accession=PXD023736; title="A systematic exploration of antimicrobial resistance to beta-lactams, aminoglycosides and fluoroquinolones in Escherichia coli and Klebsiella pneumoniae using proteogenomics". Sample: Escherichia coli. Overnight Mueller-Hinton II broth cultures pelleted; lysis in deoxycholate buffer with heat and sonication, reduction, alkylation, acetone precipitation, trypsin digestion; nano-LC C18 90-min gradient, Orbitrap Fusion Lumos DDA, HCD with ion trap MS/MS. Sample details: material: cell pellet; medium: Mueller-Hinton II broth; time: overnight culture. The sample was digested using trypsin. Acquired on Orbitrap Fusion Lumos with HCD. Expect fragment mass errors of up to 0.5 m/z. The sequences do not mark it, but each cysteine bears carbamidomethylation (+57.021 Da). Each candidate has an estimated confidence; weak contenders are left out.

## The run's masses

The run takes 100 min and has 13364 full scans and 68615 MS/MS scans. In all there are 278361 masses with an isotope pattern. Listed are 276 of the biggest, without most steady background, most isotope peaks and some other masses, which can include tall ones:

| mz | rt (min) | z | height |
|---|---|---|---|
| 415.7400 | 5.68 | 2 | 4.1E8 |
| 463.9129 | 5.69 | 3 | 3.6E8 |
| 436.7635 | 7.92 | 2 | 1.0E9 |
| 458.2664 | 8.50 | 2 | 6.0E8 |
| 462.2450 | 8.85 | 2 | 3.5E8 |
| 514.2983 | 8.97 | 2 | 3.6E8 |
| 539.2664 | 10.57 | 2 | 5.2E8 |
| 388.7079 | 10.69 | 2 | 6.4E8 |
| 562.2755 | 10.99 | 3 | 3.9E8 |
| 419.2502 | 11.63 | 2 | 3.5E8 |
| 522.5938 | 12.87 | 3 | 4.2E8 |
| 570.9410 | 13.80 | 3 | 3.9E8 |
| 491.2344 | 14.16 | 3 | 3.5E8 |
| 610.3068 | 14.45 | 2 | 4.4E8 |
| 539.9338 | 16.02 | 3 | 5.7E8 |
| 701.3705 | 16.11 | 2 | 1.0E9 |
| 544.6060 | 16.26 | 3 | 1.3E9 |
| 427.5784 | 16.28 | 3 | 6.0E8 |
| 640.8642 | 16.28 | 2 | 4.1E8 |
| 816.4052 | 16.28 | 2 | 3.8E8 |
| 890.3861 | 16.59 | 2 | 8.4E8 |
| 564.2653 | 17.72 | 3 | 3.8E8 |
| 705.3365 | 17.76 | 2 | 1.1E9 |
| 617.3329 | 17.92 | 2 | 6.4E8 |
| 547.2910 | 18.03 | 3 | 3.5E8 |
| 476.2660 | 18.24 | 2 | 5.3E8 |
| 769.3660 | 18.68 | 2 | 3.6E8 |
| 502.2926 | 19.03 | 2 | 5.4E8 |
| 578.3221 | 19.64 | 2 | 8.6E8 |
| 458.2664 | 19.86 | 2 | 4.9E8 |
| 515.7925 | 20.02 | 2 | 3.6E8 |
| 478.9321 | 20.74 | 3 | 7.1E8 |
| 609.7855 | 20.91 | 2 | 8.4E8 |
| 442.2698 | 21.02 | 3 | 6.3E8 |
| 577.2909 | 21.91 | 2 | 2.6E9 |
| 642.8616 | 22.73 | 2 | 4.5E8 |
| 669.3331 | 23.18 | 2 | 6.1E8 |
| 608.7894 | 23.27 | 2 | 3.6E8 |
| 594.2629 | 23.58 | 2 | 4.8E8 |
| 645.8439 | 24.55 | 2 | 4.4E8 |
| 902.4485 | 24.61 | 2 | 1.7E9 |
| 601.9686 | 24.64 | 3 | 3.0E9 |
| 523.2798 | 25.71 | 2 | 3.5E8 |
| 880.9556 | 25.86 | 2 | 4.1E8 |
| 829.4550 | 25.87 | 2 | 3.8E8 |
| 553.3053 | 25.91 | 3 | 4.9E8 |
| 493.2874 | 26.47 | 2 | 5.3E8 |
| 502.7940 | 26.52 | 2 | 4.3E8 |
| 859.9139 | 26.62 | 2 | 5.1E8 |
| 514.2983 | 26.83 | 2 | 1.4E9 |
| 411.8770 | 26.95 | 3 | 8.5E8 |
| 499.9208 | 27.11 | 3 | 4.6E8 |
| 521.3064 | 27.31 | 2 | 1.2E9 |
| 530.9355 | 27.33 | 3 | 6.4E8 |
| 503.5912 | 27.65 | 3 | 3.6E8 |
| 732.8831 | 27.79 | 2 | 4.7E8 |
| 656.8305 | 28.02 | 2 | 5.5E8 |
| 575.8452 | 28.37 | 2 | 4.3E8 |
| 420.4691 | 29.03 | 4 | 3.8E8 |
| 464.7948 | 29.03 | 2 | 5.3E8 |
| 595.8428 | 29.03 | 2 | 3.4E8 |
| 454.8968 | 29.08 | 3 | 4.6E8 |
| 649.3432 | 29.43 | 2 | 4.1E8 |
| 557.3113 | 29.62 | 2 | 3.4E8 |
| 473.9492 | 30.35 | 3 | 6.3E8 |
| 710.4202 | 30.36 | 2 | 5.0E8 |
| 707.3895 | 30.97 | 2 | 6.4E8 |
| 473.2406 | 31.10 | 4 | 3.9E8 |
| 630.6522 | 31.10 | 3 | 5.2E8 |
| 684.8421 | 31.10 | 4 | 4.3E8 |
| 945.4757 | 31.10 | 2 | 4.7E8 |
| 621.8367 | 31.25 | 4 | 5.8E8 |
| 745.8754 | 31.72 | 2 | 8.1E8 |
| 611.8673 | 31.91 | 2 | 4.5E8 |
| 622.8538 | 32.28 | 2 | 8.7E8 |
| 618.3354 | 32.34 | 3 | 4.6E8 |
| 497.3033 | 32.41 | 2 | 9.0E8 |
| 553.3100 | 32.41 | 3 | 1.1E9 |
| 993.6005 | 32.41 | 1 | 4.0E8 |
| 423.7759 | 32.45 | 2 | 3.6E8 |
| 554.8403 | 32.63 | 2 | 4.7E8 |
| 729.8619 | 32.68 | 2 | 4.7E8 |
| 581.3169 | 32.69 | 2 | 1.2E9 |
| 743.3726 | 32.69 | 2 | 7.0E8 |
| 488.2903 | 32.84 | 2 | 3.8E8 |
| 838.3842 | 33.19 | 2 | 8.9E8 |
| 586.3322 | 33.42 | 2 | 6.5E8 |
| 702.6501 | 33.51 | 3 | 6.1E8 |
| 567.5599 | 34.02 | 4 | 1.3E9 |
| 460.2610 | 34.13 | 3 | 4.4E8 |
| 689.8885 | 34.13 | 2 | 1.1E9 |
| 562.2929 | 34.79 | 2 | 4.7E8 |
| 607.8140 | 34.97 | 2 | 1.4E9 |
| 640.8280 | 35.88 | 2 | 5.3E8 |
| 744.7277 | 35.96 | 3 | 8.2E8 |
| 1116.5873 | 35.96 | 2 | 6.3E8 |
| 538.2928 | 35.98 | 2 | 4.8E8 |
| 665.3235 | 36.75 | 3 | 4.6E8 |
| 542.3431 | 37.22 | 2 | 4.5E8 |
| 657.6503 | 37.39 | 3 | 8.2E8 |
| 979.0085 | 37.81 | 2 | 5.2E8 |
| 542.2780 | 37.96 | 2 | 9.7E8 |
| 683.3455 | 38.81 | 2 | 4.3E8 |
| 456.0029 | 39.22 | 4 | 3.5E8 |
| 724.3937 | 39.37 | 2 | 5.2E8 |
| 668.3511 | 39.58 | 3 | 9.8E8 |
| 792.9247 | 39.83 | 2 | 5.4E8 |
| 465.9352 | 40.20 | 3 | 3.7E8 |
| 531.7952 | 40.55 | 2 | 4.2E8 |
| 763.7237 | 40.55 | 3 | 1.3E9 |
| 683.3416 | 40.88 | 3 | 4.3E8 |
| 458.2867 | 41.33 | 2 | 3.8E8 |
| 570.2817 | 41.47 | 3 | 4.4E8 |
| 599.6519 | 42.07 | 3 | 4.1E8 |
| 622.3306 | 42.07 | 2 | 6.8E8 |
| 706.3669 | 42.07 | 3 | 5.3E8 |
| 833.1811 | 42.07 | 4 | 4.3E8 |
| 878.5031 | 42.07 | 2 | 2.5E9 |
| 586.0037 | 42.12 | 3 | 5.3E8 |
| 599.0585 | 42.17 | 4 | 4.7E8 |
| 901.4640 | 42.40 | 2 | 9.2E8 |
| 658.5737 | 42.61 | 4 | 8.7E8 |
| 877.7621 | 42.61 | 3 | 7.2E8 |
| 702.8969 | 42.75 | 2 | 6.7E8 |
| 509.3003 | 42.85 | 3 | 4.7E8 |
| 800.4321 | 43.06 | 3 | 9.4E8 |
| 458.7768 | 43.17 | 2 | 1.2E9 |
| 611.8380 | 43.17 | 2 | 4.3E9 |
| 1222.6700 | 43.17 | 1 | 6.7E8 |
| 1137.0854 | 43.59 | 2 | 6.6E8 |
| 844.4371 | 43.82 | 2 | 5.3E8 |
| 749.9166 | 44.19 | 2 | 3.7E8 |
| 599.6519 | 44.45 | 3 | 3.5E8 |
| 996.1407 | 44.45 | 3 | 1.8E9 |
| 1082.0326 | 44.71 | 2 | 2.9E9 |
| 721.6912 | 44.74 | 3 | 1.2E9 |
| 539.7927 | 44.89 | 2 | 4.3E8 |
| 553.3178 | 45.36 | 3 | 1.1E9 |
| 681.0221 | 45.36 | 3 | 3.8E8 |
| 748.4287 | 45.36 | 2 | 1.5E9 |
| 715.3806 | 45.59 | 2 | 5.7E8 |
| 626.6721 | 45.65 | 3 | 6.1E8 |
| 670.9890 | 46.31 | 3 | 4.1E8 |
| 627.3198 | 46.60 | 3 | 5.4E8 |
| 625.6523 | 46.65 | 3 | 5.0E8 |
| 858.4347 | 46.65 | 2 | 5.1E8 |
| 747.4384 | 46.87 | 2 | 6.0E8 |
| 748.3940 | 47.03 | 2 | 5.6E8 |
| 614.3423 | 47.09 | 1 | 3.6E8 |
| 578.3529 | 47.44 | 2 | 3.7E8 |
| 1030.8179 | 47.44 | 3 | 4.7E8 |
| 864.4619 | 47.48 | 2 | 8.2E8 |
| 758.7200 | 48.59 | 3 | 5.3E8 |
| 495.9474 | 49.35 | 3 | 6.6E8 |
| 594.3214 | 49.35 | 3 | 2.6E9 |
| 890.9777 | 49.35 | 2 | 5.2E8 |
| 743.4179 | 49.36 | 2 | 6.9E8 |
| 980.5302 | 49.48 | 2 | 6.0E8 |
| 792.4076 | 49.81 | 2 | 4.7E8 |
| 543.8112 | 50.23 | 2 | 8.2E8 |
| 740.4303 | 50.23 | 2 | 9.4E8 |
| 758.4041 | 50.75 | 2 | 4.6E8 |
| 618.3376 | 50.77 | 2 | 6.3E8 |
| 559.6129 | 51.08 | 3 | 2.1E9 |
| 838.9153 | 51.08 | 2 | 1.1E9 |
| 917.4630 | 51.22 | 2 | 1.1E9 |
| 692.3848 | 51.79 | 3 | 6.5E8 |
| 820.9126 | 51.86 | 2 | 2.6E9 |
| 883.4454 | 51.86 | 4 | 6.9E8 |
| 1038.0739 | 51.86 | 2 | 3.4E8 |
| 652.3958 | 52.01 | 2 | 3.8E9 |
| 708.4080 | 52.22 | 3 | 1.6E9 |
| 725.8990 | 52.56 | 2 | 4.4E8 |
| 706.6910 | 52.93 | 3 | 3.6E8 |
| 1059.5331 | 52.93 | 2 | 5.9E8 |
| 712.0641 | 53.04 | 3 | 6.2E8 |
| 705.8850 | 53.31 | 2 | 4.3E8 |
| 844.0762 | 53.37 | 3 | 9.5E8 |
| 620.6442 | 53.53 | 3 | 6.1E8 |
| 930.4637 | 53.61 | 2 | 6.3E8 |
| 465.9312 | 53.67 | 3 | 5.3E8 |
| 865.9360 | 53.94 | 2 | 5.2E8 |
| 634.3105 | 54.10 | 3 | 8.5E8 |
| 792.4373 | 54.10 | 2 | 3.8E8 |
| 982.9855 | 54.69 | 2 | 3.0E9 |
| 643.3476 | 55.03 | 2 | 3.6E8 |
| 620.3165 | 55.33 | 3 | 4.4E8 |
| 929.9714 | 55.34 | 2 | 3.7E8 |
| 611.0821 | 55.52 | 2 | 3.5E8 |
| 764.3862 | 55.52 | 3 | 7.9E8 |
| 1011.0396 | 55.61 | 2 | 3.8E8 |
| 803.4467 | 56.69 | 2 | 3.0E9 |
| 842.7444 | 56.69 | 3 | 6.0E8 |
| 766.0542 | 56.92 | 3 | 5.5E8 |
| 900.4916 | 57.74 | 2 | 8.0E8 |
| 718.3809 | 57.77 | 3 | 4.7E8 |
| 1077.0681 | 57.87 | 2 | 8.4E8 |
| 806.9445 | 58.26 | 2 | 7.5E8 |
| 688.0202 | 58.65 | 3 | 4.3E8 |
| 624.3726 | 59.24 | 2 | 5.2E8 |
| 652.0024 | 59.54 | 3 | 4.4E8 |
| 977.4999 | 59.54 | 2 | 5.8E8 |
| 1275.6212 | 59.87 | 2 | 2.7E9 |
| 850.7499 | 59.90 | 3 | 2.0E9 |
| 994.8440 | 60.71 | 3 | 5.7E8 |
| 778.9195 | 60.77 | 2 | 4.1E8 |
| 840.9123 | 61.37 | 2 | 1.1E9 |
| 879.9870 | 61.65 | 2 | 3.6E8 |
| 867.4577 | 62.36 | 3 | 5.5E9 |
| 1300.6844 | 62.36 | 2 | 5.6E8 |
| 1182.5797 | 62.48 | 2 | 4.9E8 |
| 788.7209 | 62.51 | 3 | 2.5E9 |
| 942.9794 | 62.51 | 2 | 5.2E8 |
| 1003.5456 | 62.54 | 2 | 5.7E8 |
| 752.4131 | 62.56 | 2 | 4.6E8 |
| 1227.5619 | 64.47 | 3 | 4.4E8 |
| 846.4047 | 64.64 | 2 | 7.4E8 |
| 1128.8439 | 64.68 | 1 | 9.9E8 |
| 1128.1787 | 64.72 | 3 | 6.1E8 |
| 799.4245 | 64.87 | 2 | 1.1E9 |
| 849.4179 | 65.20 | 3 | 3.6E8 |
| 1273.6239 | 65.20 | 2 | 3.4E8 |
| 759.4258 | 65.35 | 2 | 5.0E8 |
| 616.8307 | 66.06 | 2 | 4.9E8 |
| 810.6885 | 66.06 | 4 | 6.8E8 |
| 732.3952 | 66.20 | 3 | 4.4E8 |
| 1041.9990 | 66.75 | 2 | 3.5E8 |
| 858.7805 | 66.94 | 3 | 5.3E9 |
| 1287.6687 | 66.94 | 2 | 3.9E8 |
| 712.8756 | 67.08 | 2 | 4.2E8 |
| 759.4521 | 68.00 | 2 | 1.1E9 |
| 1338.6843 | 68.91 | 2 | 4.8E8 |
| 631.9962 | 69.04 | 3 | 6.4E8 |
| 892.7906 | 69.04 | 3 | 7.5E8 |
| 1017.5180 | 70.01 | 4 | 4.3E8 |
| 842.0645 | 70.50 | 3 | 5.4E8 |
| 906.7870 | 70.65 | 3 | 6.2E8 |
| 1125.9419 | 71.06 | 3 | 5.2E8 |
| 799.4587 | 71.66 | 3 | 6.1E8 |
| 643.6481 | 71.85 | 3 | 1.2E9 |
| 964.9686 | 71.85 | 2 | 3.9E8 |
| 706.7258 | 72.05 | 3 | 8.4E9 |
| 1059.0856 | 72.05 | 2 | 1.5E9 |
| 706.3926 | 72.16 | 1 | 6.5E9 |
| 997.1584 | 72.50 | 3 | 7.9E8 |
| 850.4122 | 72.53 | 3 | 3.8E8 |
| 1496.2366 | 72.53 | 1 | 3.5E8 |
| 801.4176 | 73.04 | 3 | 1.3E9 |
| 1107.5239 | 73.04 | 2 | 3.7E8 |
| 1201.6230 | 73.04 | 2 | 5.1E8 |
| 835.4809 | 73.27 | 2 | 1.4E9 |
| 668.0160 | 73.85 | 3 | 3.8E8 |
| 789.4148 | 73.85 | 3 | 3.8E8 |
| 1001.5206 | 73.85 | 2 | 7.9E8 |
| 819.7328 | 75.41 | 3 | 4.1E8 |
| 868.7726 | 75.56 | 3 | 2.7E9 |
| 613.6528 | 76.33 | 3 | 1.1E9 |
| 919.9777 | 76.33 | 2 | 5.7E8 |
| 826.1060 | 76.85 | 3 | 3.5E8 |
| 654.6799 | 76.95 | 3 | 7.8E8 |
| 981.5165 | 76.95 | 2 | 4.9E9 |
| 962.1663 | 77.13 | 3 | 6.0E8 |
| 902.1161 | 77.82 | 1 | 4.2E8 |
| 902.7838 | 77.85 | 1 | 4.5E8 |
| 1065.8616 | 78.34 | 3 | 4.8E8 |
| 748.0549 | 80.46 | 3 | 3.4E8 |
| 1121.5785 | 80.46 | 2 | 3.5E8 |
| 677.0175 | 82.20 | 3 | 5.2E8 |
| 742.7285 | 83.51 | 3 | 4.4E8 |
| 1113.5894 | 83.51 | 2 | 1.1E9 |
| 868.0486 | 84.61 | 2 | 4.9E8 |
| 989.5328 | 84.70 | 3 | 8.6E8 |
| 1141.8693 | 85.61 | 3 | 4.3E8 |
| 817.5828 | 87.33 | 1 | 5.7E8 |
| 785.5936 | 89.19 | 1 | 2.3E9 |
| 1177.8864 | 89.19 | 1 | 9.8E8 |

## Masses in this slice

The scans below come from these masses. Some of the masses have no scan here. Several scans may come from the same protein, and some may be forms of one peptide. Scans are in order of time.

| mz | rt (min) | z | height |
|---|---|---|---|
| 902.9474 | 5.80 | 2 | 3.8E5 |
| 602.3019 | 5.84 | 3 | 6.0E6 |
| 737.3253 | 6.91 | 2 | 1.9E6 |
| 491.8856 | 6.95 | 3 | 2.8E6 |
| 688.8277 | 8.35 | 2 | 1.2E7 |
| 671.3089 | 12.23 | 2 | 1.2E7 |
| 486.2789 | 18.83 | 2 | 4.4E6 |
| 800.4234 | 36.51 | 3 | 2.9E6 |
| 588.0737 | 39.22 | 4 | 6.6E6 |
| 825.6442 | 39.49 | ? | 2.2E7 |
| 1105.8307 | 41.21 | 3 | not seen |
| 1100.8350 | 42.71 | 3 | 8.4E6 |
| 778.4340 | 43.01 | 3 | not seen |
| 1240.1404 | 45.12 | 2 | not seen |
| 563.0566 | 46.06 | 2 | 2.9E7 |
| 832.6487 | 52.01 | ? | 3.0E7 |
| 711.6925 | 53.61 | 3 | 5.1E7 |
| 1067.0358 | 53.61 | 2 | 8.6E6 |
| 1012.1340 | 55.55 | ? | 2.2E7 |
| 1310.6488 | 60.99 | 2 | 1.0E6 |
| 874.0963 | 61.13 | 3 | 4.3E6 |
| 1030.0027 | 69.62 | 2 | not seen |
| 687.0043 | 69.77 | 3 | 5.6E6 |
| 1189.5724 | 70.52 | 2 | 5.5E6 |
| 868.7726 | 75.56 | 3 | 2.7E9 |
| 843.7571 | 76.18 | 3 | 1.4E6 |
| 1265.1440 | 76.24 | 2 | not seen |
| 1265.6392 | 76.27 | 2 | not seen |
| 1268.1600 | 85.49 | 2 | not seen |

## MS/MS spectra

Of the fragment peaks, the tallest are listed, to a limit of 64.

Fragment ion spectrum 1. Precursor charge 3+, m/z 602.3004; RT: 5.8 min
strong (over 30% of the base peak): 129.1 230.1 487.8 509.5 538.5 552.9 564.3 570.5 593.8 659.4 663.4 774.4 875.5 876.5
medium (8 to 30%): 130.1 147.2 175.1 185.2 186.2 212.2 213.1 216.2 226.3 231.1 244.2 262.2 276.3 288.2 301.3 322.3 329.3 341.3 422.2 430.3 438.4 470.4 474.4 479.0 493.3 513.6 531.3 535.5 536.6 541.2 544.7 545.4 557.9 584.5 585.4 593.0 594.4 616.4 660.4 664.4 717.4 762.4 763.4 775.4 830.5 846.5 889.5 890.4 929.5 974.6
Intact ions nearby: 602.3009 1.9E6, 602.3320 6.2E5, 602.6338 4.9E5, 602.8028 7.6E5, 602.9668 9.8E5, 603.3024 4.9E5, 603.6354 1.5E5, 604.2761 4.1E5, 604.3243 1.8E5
Labelled peaks: 129.1: y1-H2O+, 147.2: y1+, 216.2: a2+, 244.2: b2+, 262.2: y2+, 301.3: b3+, 422.2: y3+, 493.3: y4+, 564.3: y5+, 663.4: y6+, 664.4: y6+ 13C, 762.4: y7+
Peptide candidates:
#1 KN[+0.9840]GKTQEQQVVAACDK (highly likely)
Protein: Transaldolase A (talA, P0A869)

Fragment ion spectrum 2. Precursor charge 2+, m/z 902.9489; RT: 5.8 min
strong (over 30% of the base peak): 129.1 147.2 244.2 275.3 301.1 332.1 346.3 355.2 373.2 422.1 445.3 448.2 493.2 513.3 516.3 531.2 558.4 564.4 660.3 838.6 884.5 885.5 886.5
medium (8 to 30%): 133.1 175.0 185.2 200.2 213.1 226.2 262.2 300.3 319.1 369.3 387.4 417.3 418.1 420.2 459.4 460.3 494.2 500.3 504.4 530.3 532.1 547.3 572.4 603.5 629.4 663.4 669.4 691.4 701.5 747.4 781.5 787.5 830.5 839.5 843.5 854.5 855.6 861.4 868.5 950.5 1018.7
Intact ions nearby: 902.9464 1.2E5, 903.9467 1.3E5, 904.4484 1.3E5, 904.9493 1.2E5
Same neutral mass as scan 1, at another charge and at about the same time. Recurring here: scan 1's b2+, b3+, y1+, y2+, y3+, y4+, y5+ and y6+.
Labelled peaks: 129.1: y1-H2O+, 147.2: y1+, 226.2: b2-H2O+, 244.2: b2+, 262.2: y2+, 301.1: b3+, 422.1: y3+, 493.2: y4+, 494.2: y4+ 13C, 530.3: b5+, 547.3: y5-NH3+, 564.4: y5+, 663.4: y6+, 781.5: y14++, 787.5: b7+, 1018.7: y9+
Peptide candidates:
#1 KN[+0.9840]GKTQEQQVVAACDK (more likely than not)
Protein: Transaldolase A (talA, P0A869), if the peptide is right

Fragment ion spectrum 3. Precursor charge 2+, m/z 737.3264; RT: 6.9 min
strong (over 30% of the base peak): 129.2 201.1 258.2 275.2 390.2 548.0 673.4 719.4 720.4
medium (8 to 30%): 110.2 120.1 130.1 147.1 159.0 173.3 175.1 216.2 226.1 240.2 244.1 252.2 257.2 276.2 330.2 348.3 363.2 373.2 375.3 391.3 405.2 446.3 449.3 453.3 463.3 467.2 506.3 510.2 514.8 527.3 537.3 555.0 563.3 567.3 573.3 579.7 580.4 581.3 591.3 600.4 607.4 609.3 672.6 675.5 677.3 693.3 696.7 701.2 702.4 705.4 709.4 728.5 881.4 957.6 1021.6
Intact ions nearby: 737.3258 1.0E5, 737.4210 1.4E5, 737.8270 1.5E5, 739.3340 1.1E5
Labelled peaks: 110.2: H immonium, 129.2: y1-H2O+, 147.1: y1+, 258.2: y2-H2O+, 375.3: y3+, 390.2: y7++, 446.3: y4+, 453.3: b3+, 567.3: b4+, 677.3: b5-H2O+, 728.5: p-H2O++, 881.4: b7+, 1021.6: y9+
Peptide candidates:
#1 WEHNQDAM[+15.9949]AVEK (almost certain)
Protein: Transaldolase A (talA, P0A869)

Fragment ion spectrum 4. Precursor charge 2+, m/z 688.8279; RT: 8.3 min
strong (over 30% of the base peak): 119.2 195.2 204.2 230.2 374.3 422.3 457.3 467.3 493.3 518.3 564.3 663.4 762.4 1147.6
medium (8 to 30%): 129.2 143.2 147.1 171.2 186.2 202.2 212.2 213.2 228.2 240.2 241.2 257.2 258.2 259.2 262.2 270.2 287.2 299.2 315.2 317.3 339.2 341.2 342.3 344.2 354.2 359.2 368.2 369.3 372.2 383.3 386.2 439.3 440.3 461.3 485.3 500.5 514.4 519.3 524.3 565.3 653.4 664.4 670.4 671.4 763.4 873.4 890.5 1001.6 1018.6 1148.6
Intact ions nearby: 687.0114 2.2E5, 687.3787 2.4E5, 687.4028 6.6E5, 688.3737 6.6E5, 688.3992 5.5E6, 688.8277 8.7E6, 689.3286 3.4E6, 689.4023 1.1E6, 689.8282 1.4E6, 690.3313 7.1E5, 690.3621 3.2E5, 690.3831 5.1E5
Compared with scan 1, the neutral mass is about 428.24 Da lighter. Recurring here: that scan's y1+, y2+, y3+, y4+, y5+, y6+ and y7+.
Labelled peaks: 129.2: y1-H2O+, 147.1: y1+, 202.2: a2+, 212.2: b2-H2O+, 230.2: b2+, 262.2: y2+, 341.2: b3-H2O+, 359.2: b3+, 422.3: y3+, 493.3: y4+, 564.3: y5+, 565.3: y5+ 13C, 663.4: y6+, 664.4: y6+ 13C, 762.4: y7+, 763.4: y7+ 13C, 873.4: y8-NH3+, 890.5: y8+, 1001.6: y9-NH3+, 1018.6: y9+, 1147.6: y10+, 1148.6: y10+ 13C
Peptide candidates:
#1 TQEQQVVAACDK (almost certain)
Protein: Transaldolase A (talA, P0A869)

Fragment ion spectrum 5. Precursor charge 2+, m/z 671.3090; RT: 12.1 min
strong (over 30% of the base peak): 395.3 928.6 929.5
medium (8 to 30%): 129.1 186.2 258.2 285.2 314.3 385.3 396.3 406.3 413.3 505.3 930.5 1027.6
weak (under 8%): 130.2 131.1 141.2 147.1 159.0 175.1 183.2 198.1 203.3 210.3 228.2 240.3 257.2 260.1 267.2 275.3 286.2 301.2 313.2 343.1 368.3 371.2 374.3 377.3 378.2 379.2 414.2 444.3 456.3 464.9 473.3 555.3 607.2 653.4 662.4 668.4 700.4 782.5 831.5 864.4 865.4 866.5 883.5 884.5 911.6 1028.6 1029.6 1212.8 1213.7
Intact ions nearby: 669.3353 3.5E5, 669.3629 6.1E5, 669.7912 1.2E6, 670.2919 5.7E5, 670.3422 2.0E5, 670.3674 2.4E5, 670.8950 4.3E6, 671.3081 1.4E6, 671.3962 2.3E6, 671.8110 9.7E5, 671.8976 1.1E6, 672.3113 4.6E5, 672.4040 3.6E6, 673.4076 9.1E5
Labelled peaks: 129.1: y1-H2O+, 131.1: a2+, 141.2: b2-H2O+, 147.1: y1+, 159.0: b2+, 198.1: b3-H2O+, 257.2: y2-H2O+, 258.2: y2-NH3+, 275.3: y2+, 313.2: b4-NH3+, 406.3: y3+, 505.3: y4+, 662.4: p-H2O++, 668.4: y5+, 782.5: y6+, 865.4: y7-H2O+, 866.5: y7-NH3+, 883.5: y7+, 884.5: y7+ 13C
Peptide candidates:
#1 GTGNETNYVMQK (highly likely)
Protein: Formate dehydrogenase H (fdhF, P07658)

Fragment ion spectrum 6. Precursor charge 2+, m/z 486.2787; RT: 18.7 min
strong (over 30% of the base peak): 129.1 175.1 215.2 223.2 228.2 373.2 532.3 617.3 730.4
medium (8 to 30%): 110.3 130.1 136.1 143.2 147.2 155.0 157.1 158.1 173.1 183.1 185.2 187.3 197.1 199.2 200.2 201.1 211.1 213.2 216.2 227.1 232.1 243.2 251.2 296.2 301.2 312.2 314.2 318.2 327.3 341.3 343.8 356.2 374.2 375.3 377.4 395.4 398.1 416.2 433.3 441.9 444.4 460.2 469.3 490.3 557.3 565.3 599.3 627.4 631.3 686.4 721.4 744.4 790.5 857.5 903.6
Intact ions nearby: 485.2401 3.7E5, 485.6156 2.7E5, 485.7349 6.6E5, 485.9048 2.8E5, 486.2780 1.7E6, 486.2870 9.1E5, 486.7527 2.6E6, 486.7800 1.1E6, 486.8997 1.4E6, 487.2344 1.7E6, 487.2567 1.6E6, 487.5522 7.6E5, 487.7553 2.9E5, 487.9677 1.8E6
Labelled peaks: 129.1: y1-H2O+, 147.2: y1+, 211.1: b2-NH3+, 228.2: b2+, 301.2: y3-NH3+, 318.2: y3+, 341.3: b3+, 373.2: y7++, 433.3: y4+, 532.3: y5+, 631.3: y6+, 744.4: y7+
Peptide candidates:
#1 INLVVDNGK (almost certain)
Protein: Formate dehydrogenase H (fdhF, P07658)

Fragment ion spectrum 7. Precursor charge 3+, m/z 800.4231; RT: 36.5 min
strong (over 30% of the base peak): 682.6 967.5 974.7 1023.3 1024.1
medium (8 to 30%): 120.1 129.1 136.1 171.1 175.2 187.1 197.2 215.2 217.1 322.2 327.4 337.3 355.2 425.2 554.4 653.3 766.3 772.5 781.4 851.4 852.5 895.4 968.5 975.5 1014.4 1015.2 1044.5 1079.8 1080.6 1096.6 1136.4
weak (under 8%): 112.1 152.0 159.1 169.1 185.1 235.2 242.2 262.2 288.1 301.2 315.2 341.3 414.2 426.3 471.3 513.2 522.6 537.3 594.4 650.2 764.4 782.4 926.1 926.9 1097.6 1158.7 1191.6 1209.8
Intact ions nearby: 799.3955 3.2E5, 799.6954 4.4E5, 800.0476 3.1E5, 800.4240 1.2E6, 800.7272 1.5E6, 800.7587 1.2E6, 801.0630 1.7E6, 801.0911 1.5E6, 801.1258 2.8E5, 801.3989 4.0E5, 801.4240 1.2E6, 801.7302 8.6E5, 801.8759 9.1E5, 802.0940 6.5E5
Labelled peaks: 120.1: F immonium, 175.2: y1+, 242.2: b2+, 322.2: y2+, 327.4: a3+, 337.3: b3-H2O+, 355.2: b3+, 764.4: b7+, 766.3: b14++, 851.4: y7-H2O+, 852.5: y7-H2O+ 13C, 926.1: y16++, 974.7: y17++, 1023.3: y18++, 1079.8: y19++, 1136.4: y20++
Peptide candidates:
#1 KLIPPSQTFPRPAPMSEAEFR (almost certain)
Protein: Transaldolase A (talA, P0A869)

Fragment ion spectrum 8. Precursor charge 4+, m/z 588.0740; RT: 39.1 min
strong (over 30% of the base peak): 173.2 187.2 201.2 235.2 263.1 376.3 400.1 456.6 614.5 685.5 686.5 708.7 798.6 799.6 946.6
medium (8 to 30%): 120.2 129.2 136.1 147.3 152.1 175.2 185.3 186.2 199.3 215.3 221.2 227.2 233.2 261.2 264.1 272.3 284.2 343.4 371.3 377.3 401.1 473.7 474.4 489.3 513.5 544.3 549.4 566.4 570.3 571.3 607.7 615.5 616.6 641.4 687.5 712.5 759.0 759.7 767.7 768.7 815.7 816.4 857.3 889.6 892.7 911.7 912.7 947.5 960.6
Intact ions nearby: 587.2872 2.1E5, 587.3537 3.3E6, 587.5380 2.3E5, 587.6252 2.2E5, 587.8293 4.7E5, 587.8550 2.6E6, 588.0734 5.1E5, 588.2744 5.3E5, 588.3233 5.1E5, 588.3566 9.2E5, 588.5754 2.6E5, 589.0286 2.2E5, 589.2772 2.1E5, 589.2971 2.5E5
Labelled peaks: 173.2: a2+, 175.2: y1+, 201.2: b2+, 371.3: y3+, 544.3: y16+++ or b11-H2O++, 566.4: y11++ or y5-H2O+, 641.4: y6+, 708.7: y14++, 712.5: y7+, 759.0: y15++, 815.7: y16++, 946.6: y9+, 947.5: y9+ 13C
Peptide candidates:
#1 SLTSLAM[+15.9949]LTGNLGKPHAGVNPVR (almost certain)
Protein: Formate dehydrogenase H (fdhF, P07658)

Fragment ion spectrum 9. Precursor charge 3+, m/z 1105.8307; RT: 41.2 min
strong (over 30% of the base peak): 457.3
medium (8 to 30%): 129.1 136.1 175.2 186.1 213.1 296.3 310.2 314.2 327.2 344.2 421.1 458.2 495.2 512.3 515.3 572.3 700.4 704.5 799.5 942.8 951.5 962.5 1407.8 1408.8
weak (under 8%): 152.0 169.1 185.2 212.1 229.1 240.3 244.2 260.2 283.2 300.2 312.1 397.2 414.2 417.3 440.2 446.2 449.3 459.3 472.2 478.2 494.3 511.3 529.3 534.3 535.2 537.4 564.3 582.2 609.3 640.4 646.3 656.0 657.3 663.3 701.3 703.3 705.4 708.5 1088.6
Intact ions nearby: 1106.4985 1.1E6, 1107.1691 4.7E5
Labelled peaks: 136.1: Y immonium, 169.1: b2-NH3+, 175.2: y1+, 186.1: b2+, 229.1: y4++, 283.2: b3-NH3+, 300.2: b3+, 397.2: b4-NH3+, 414.2: b4+, 440.2: y4-NH3+, 457.3: y4+, 458.2: y4+ 13C, 495.2: b5-H2O+, 572.3: y5+, 656.0: y11++, 700.4: y6+, 701.3: y6+ 13C, 704.5: y12++, 799.5: y7+, 942.8: y16++, 962.5: y8+, 1407.8: y12+, 1408.8: y12+ 13C
Peptide candidates:
#1 GQNNVQGACDM[+15.9949]GALPDTYPGYQYVKDPANR (highly likely)
Protein: Formate dehydrogenase H (fdhF, P07658)

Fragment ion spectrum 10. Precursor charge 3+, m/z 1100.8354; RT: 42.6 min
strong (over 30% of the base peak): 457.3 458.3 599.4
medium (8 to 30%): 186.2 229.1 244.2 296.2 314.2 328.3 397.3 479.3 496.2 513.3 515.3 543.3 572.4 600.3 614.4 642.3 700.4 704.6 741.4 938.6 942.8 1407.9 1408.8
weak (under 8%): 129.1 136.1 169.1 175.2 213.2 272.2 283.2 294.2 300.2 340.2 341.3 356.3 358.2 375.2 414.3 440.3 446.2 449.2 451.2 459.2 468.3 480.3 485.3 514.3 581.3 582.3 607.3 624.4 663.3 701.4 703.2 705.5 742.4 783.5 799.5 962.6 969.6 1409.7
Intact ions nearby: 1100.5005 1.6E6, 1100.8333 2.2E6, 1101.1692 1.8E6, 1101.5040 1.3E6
Labelled peaks: 136.1: Y immonium, 169.1: b2-NH3+, 175.2: y1+, 186.2: b2+, 229.1: y4++, 283.2: b3-NH3+, 300.2: b3+, 397.3: b4-NH3+, 414.3: b4+, 440.3: y4-NH3+, 457.3: y4+, 458.3: y4+ 13C, 485.3: a5+, 496.2: b5-NH3+, 513.3: b5+, 572.4: y5+, 624.4: b6-NH3+, 700.4: y6+, 704.6: y12++, 741.4: a8+, 799.5: y7+, 942.8: y16++, 962.6: y8+, 1407.9: y12+, 1408.8: y12+ 13C
Peptide candidates:
#1 GQNNVQGACDMGALPDTYPGYQYVKDPANR at M+1 (more likely than not)
#2 GQNNVQ[+0.9840]GACDMGALPDTYPGYQYVKDPANR (less likely)
Protein: Formate dehydrogenase H (fdhF, P07658)

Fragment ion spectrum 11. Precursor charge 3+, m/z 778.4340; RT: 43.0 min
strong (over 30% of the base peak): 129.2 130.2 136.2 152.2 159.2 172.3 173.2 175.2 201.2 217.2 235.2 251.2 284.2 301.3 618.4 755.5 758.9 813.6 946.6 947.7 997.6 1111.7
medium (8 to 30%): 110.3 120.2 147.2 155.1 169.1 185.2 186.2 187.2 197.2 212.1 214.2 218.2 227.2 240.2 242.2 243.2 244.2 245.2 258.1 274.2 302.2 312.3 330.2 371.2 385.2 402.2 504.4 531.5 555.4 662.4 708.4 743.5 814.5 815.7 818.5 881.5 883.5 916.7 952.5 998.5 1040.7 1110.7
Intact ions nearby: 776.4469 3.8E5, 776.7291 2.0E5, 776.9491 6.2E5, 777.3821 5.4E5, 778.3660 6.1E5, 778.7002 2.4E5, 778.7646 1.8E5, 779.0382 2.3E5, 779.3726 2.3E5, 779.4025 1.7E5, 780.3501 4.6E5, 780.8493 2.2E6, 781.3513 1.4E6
Against scan 8, this peptide measures about 15.99 Da lighter. The peaks in common include scan 8's b2+, y1+, y3+, y9+, y14++, y15++ and y16++.
Labelled peaks: 110.3: H immonium, 173.2: a2+, 175.2: y1+, 201.2: b2+, 243.2: y4++, 274.2: y2+, 284.2: b3-H2O+, 371.2: y3+, 555.4: b6-H2O+, 708.4: y14++, 758.9: y15++, 815.7: y16++, 881.5: y17++, 946.6: y9+, 947.7: y9+ 13C
Peptide candidates:
#1 SLTSLAMLTGNLGKPHAGVNPVR (almost certain)
Protein: Formate dehydrogenase H (fdhF, P07658)

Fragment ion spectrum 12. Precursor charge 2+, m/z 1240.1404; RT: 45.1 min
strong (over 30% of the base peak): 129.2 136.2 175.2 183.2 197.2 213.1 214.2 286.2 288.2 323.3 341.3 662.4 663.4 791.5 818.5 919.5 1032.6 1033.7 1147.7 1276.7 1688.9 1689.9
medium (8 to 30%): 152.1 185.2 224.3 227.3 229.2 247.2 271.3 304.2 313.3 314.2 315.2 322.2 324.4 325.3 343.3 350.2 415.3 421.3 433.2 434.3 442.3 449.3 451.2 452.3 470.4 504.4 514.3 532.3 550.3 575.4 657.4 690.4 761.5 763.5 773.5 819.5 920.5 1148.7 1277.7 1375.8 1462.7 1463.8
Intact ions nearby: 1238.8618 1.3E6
Labelled peaks: 136.2: Y immonium, 175.2: y1+, 214.2: a2+, 224.3: b2-H2O+, 271.3: y2-NH3+, 288.2: y2+, 313.3: a3+, 323.3: b3-H2O+, 341.3: b3+, 442.3: a4+, 470.4: b4+, 504.4: y4+, 575.4: y5+, 662.4: y6+, 663.4: y6+ 13C, 690.4: b6+, 761.5: y7+, 763.5: a7+, 773.5: b7-H2O+, 791.5: b7+, 818.5: y8+, 819.5: y8+ 13C, 919.5: y9+, 920.5: y9+ 13C, 1032.6: y10+, 1033.7: y10+ 13C, 1147.7: y11+, 1148.7: y11+ 13C, 1276.7: y12+, 1277.7: y12+ 13C, 1375.8: y13+, 1462.7: y14+, 1688.9: y16+, 1689.9: y16+ 13C
Peptide candidates:
#1 KIVEGYTPESVEDITGVSASEIR (highly likely)
Protein: Formate dehydrogenase H (fdhF, P07658)

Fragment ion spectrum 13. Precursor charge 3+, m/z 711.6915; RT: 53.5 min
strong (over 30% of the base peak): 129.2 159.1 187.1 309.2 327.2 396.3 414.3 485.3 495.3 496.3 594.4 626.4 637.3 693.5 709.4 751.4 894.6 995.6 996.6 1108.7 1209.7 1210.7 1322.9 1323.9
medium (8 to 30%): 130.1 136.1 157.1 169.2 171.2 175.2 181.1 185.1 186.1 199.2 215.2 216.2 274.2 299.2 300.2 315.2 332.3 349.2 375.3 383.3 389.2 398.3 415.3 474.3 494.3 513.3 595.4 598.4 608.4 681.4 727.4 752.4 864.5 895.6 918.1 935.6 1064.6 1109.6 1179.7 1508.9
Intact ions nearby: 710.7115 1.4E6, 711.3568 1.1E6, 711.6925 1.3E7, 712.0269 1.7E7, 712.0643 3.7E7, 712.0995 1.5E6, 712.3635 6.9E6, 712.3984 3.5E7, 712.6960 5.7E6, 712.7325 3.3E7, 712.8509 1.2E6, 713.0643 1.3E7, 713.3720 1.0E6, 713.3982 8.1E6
Labelled peaks: 136.1: Y immonium, 157.1: y1-H2O+, 159.1: W immonium, 175.2: y1+, 215.2: a3+, 375.3: y3+, 474.3: y4+, 485.3: b5+, 626.4: b12-H2O++, 637.3: y5+, 681.4: b7+, 751.4: y6+, 752.4: y6+ 13C, 864.5: y7+, 935.6: y8+, 1064.6: y9+, 1179.7: y10+
Peptide candidates:
#1 GGKLEPVSWDEALNYVAER (almost certain)
Protein: Formate dehydrogenase H (fdhF, P07658)

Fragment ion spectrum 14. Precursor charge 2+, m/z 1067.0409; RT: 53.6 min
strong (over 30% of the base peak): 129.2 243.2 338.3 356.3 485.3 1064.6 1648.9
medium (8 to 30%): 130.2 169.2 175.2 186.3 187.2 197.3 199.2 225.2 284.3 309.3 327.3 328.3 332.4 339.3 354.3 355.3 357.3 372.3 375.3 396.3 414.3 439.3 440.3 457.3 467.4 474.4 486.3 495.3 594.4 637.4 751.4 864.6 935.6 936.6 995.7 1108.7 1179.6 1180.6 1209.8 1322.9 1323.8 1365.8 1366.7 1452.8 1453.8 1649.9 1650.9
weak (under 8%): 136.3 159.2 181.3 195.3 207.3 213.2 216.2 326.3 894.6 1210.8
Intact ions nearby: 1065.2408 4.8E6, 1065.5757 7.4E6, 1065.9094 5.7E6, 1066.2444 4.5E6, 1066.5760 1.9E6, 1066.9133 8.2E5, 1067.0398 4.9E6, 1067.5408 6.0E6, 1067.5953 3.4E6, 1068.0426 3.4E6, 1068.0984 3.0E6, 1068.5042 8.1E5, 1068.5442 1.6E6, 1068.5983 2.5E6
The same neutral mass as scan 13, at another charge and at about the same time. Shared peaks include that scan's y1+, y3+, y4+, y5+, y7+, y8+, y9+ and y10+.
Labelled peaks: 136.3: Y immonium, 159.2: W immonium, 175.2: y1+, 225.2: b3-H2O+, 243.2: b3+, 338.3: b4-H2O+, 356.3: b4+, 375.3: y3+, 457.3: a5+ or y4-NH3+, 467.4: b5-H2O+, 474.4: y4+, 485.3: b5+, 486.3: b5+ 13C, 637.4: y5+, 751.4: y6+ or b8-NH3+, 864.6: y7+, 935.6: y8+, 1064.6: y9+, 1179.6: y10+, 1365.8: y11+, 1366.7: y11+ 13C, 1452.8: y12+, 1453.8: y12+ 13C, 1648.9: y14+, 1649.9: y14+ 13C
Peptide candidates:
#1 GGKLEPVSWDEALNYVAER (highly likely)
Protein: Formate dehydrogenase H (fdhF, P07658)

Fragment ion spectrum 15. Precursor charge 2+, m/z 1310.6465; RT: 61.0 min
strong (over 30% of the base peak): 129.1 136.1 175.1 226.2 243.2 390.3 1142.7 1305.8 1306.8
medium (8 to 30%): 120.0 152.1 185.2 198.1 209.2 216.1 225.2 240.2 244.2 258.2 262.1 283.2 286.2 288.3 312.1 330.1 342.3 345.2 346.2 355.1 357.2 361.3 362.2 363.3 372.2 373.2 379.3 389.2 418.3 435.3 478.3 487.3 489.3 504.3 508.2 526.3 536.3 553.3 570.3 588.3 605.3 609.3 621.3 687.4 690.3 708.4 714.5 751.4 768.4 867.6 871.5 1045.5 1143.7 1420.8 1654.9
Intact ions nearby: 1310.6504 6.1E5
Labelled peaks: 120.0: F immonium, 136.1: Y immonium, 175.1: y1+, 225.2: b2-H2O+, 226.2: b2-NH3+, 243.2: b2+, 288.3: y2+, 362.2: a3+, 372.2: b3-H2O+, 390.3: b3+, 418.3: y3-NH3+, 435.3: y3+, 487.3: b4-NH3+, 504.3: b4+, 588.3: b5-NH3+, 605.3: b5+, 621.3: y5+, 708.4: y6+, 751.4: b6-NH3+, 768.4: b6+, 867.6: b7+, 871.5: y7+, 1045.5: y9+, 1142.7: y10+, 1143.7: y10+ 13C, 1305.8: y11+, 1306.8: y11+ 13C, 1420.8: y12+, 1654.9: y14+
Peptide candidates:
#1 NKFNTYVVSFDYPSSYSSVFLR (almost certain)
Protein: Endoribonuclease antitoxin GhoS (ghoS, P0AF62)

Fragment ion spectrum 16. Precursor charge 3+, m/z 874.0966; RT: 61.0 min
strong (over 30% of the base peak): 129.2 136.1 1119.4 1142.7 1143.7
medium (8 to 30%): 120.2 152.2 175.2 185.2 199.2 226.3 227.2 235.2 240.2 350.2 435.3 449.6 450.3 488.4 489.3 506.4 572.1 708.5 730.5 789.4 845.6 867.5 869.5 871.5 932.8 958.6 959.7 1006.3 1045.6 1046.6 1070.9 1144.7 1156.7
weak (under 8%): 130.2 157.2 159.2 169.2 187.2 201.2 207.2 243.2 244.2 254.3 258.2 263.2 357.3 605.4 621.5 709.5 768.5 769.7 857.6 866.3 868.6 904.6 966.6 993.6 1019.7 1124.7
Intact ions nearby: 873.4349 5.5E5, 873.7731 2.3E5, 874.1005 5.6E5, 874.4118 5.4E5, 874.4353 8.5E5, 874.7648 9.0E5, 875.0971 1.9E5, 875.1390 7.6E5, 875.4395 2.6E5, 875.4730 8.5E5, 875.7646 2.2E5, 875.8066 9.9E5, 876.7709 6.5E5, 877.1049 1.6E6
Same neutral mass as scan 15, at another charge and at about the same time. Recurring here: that scan's b7+, y1+, y3+, y5+, y6+, y7+, y9+ and y10+.
Labelled peaks: 120.2: F immonium, 136.1: Y immonium, 157.2: y1-H2O+, 175.2: y1+, 226.3: b2-NH3+, 243.2: b2+, 435.3: y3+, 572.1: y10++, 605.4: b5+, 621.5: y5+, 708.5: y6+, 709.5: y6+ 13C, 768.5: b6+, 867.5: b7+, 868.6: b7+ 13C, 871.5: y7+, 958.6: y8+, 959.7: y8+ 13C, 966.6: b8+, 1045.6: y9+, 1046.6: y9+ 13C, 1124.7: y10-H2O+, 1142.7: y10+, 1143.7: y10+ 13C
Peptide candidates:
#1 NKFNTYVVSFDYPSSYSSVFLR (almost certain)
Protein: Endoribonuclease antitoxin GhoS (ghoS, P0AF62)

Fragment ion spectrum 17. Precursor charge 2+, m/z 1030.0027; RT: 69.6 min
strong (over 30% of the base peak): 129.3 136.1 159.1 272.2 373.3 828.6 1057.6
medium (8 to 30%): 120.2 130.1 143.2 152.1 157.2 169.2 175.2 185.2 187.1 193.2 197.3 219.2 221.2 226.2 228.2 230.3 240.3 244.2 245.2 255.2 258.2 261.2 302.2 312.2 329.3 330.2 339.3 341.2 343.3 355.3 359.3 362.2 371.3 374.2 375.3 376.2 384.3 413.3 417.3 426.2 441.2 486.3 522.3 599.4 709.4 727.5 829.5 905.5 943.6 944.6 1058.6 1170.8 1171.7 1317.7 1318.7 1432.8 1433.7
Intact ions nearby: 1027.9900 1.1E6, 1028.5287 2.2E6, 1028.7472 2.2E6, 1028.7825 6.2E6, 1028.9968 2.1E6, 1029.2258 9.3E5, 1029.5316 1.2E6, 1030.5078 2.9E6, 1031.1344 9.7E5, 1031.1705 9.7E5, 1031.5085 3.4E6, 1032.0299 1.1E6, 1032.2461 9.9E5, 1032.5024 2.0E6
Labelled peaks: 120.2: F immonium, 136.1: Y immonium, 157.2: y1-H2O+, 159.1: W immonium, 175.2: y1+, 193.2: a2+, 221.2: b2+, 255.2: y2-NH3+, 272.2: y2+, 355.3: y3-H2O+, 373.3: y3+, 374.2: y3+ 13C, 384.3: b3+, 413.3: a4+, 441.2: b4+, 486.3: y4+, 599.4: y5+, 727.5: y6+, 828.6: y7+, 829.5: y7+ 13C, 943.6: y8+, 944.6: y8+ 13C, 1057.6: y9+, 1058.6: y9+ 13C, 1170.8: y10+, 1171.7: y10+ 13C, 1317.7: y11+, 1318.7: y11+ 13C, 1432.8: y12+, 1433.7: y12+ 13C
Peptide candidates:
#1 GYYGWDFINDTQILTPR (almost certain)
Protein: Formate dehydrogenase H (fdhF, P07658)

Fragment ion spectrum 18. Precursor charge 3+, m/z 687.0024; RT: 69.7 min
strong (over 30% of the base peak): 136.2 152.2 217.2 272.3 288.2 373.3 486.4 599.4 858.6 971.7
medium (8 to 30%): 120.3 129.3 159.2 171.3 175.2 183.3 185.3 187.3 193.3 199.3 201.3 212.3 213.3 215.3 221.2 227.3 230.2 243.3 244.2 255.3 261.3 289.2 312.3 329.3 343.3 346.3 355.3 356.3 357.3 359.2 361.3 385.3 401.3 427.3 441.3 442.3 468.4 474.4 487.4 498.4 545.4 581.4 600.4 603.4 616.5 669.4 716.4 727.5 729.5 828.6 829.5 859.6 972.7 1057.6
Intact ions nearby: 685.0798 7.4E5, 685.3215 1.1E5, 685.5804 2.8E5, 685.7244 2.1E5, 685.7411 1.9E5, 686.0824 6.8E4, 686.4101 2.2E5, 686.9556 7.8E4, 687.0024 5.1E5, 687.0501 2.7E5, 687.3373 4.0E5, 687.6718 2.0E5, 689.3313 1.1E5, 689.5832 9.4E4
Same neutral mass as scan 17, at another charge and at about the same time. The peaks in common include that scan's y1+, y2+, y3+, y4+, y5+, y6+, y7+ and y9+.
Labelled peaks: 120.3: F immonium, 136.2: Y immonium, 159.2: W immonium, 175.2: y1+, 187.3: y3++, 221.2: b2+, 272.3: y2+, 355.3: y3-H2O+, 373.3: y3+, 441.3: b4+, 468.4: y4-H2O+, 486.4: y4+, 487.4: y4+ 13C, 581.4: y5-H2O+, 599.4: y5+, 600.4: y5+ 13C, 616.5: b10++, 727.5: y6+, 828.6: y7+, 1057.6: y9+
Peptide candidates:
#1 GYYGWDFINDTQILTPR (almost certain)
Protein: Formate dehydrogenase H (fdhF, P07658)

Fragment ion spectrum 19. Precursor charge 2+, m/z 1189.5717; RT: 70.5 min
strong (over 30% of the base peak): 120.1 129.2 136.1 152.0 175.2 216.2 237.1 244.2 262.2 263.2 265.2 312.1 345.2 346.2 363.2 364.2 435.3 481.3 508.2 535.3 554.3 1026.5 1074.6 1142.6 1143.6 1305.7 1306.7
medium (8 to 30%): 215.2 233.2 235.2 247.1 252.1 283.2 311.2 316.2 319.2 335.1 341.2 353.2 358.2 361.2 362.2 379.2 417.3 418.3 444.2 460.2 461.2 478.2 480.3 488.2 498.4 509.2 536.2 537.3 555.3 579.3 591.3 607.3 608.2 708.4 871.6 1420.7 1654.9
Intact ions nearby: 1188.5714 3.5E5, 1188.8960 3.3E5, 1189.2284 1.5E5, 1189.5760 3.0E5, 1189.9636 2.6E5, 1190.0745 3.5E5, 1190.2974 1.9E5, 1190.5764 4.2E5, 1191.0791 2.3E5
Relative to scan 16, this peptide measures about 242.14 Da lighter. Shared peaks include scan 16's y1+, y3+, y6+, y7+ and y10+. Shifted by that mass: that scan's b5+ to 363.2 (b3+ here).
Labelled peaks: 136.1: Y immonium, 175.2: y1+, 262.2: b2+, 335.1: a3+, 345.2: b3-H2O+, 363.2: b3+, 417.3: y3-H2O+, 418.3: y3-NH3+, 435.3: y3+, 508.2: b4-H2O+, 607.3: b5-H2O+, 608.2: b5-NH3+, 708.4: y6+, 871.6: y7+, 1142.6: y10+, 1143.6: y10+ 13C, 1305.7: y11+, 1306.7: y11+ 13C, 1420.7: y12+ or b12+, 1654.9: y14+
Peptide candidates:
#1 FNTYVVSFDYPSSYSSVFLR (almost certain)
Protein: Endoribonuclease antitoxin GhoS (ghoS, P0AF62)

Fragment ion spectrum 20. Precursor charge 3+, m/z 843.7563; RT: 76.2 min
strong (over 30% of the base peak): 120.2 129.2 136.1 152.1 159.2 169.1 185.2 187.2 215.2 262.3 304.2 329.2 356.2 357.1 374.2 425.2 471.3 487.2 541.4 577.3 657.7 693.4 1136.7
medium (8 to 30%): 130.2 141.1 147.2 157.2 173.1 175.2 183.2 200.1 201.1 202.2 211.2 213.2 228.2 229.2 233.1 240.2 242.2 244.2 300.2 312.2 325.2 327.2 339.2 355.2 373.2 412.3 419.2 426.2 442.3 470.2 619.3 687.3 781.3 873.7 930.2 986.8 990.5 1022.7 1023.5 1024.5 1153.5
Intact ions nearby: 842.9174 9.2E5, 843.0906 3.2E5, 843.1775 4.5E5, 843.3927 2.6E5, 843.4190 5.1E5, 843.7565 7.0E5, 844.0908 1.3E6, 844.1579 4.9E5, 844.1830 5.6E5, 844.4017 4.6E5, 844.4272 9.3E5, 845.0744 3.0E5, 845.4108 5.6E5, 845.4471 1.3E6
Labelled peaks: 129.2: y1-H2O+, 136.1: Y immonium, 147.2: y1+, 173.1: b2+, 213.2: y3++, 242.2: b3-H2O+, 244.2: y2-H2O+ or b5++, 262.3: y2+, 356.2: b4-H2O+, 357.1: b4-NH3+, 374.2: b4+, 425.2: y3+, 470.2: b5-NH3+, 487.2: b5+, 687.3: y11++, 781.3: y6+, 873.7: y15++, 930.2: y16++, 986.8: y17++, 1023.5: y8+, 1024.5: y8+ 13C, 1136.7: y9+
Peptide candidates:
#1 N[+0.9840]GSNIALLNAMGHVIIEENLYDK (highly likely)
Protein: Formate dehydrogenase H (fdhF, P07658)

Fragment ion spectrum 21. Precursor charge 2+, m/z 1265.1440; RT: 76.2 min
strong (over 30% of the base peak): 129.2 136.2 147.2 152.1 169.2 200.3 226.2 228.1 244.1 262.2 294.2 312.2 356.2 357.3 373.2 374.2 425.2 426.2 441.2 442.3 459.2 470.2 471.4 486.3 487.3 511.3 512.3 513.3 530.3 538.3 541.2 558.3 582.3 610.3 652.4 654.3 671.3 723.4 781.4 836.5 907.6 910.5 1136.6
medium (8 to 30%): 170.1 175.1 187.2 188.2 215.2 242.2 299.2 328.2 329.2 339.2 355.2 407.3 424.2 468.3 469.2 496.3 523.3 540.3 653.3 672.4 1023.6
The same neutral mass as scan 20, at another charge and at about the same time. The peaks in common include that scan's b4+, b5+, y1+, y2+, y3+, y6+, y8+ and y9+.
Labelled peaks: 129.2: y1-H2O+, 136.2: Y immonium, 147.2: y1+, 242.2: b3-H2O+, 262.2: y2+, 356.2: b4-H2O+, 374.2: b4+, 407.3: y3-H2O+, 425.2: y3+, 426.2: y3+ 13C, 469.2: b5-H2O+, 470.2: b5-NH3+, 487.3: b5+, 538.3: y4+, 540.3: b6-H2O+, 541.2: b6-NH3+, 558.3: b6+, 652.4: y5+, 654.3: b7-NH3+, 671.3: b7+, 781.4: y6+, 910.5: y7+, 1023.6: y8+, 1136.6: y9+
Peptide candidates:
#1 N[+0.9840]GSNIALLNAMGHVIIEENLYDK (more likely than not)
#2 NGSN[+0.9840]IALLNAMGHVIIEENLYDK (less likely)
Protein: Formate dehydrogenase H (fdhF, P07658)

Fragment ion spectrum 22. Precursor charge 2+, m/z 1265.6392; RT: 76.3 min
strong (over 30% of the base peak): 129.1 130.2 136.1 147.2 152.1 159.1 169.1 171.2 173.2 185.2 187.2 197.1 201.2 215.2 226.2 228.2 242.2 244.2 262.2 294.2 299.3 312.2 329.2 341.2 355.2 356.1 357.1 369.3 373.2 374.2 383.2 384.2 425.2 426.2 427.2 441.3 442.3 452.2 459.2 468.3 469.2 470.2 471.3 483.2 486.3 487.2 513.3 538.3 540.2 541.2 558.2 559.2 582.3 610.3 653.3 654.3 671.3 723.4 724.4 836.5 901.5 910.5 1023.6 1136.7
Labelled peaks: 129.1: y1-H2O+, 136.1: Y immonium, 147.2: y1+, 173.2: b2+, 262.2: y2+, 357.1: b4-NH3+, 374.2: b4+, 425.2: y3+, 469.2: b5-H2O+, 470.2: b5-NH3+, 487.2: b5+, 538.3: y4+, 558.2: b6+, 653.3: b7-H2O+, 671.3: b7+, 910.5: y7+, 1023.6: y8+, 1136.7: y9+
Peptide candidates:
#1 N[+0.9840]GSNIALLNAMGHVIIEENLYDK at M+1 (highly likely)
#2 NGSN[+0.9840]IALLNAMGHVIIEENLYDK at M+1 (less likely)
Protein: Formate dehydrogenase H (fdhF, P07658)

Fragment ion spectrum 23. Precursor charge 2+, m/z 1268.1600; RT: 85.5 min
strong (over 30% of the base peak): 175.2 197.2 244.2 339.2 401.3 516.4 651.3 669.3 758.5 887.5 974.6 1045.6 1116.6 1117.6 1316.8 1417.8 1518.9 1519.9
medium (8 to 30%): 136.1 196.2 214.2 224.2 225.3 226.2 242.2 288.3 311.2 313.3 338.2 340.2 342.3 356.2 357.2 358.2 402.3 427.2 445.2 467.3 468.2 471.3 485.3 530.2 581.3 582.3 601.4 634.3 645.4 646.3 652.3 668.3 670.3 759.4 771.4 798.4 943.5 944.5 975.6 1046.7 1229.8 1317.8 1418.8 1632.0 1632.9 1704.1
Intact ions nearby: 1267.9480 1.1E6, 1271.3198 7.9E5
Labelled peaks: 175.2: y1+, 214.2: a2+, 224.2: b2-H2O+, 225.3: b2-NH3+, 242.2: b2+, 288.3: y2+, 338.2: b3-H2O+, 339.2: b3-NH3+, 356.2: b3+, 401.3: y3+, 402.3: y3+ 13C, 467.3: b4-H2O+, 468.2: b4-NH3+, 485.3: b4+, 516.4: y4+, 581.3: b5-H2O+, 582.3: b5-NH3+, 645.4: y5+, 668.3: b6-H2O+, 669.3: b6-NH3+, 670.3: b6-NH3+ 13C, 758.5: y6+, 759.4: y6+ 13C, 887.5: y7+, 974.6: y8+, 975.6: y8+ 13C, 1045.6: y9+, 1046.7: y9+ 13C, 1116.6: y10+, 1117.6: y10+ 13C, 1229.8: y11+, 1316.8: y12+, 1317.8: y12+ 13C, 1417.8: y13+, 1418.8: y13+ 13C, 1518.9: y14+, 1519.9: y14+ 13C, 1632.0: y15+, 1632.9: y15+ 13C
Peptide candidates:
#1 QLNENSFAITTSLAASEIEDLIR (highly likely)
Protein: Endoribonuclease antitoxin GhoS (ghoS, P0AF62)

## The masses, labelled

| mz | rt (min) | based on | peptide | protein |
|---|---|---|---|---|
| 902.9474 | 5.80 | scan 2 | KN[+0.9840]GKTQEQQVVAACDK (uncertain) | talA, if the peptide is right |
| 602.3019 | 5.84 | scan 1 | KN[+0.9840]GKTQEQQVVAACDK | talA |
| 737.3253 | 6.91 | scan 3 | WEHNQDAM[+15.9949]AVEK | talA |
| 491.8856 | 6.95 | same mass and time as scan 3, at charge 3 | WEHNQDAM[+15.9949]AVEK | talA |
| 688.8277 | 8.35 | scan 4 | TQEQQVVAACDK | talA |
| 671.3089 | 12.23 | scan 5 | GTGNETNYVMQK | fdhF |
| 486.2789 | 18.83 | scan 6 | INLVVDNGK | fdhF |
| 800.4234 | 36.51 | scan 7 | KLIPPSQTFPRPAPMSEAEFR | talA |
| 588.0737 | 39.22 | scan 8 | SLTSLAM[+15.9949]LTGNLGKPHAGVNPVR | fdhF |
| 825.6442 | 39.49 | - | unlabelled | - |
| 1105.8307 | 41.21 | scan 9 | GQNNVQGACDM[+15.9949]GALPDTYPGYQYVKDPANR | fdhF |
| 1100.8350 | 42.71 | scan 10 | GQNNVQGACDMGALPDTYPGYQYVKDPANR at M+1 (uncertain) | fdhF |
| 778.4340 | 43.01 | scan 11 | SLTSLAMLTGNLGKPHAGVNPVR | fdhF |
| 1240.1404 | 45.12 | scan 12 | KIVEGYTPESVEDITGVSASEIR | fdhF |
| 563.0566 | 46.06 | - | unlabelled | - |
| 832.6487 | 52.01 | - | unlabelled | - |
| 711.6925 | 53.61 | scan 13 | GGKLEPVSWDEALNYVAER | fdhF |
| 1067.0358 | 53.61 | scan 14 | GGKLEPVSWDEALNYVAER | fdhF |
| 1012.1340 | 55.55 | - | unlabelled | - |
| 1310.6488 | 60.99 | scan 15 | NKFNTYVVSFDYPSSYSSVFLR | ghoS |
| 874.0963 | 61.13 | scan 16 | NKFNTYVVSFDYPSSYSSVFLR | ghoS |
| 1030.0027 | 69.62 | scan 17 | GYYGWDFINDTQILTPR | fdhF |
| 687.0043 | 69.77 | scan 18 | GYYGWDFINDTQILTPR | fdhF |
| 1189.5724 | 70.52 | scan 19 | FNTYVVSFDYPSSYSSVFLR | ghoS |
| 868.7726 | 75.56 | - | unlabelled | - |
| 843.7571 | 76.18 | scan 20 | N[+0.9840]GSNIALLNAMGHVIIEENLYDK | fdhF |
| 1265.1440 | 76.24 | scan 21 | N[+0.9840]GSNIALLNAMGHVIIEENLYDK (site uncertain) | fdhF |
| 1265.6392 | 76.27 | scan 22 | N[+0.9840]GSNIALLNAMGHVIIEENLYDK at M+1 | fdhF |
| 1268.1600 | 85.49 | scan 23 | QLNENSFAITTSLAASEIEDLIR | ghoS |

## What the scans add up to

- Scans 1, 3, 4 and 7: 4 peptides of Transaldolase A (talA, P0A869). These scans cover residues 60-75 and 261-293 of its 316 residues. Scan 2 may belong here too.
- Scans 5, 6, 8, 9, 10, 11, 12, 13, 14, 17, 18, 20, 21 and 22: 8 peptides of Formate dehydrogenase H (fdhF, P07658). These scans cover residues 17-25, 45-61, 72-90, 111-122, 220-242, 257-279 and 311-363 of its 715 residues.
- Scans 15, 16, 19 and 23: 3 peptides of Endoribonuclease antitoxin GhoS (ghoS, P0AF62). These scans cover residues 5-26 and 49-71 of its 98 residues.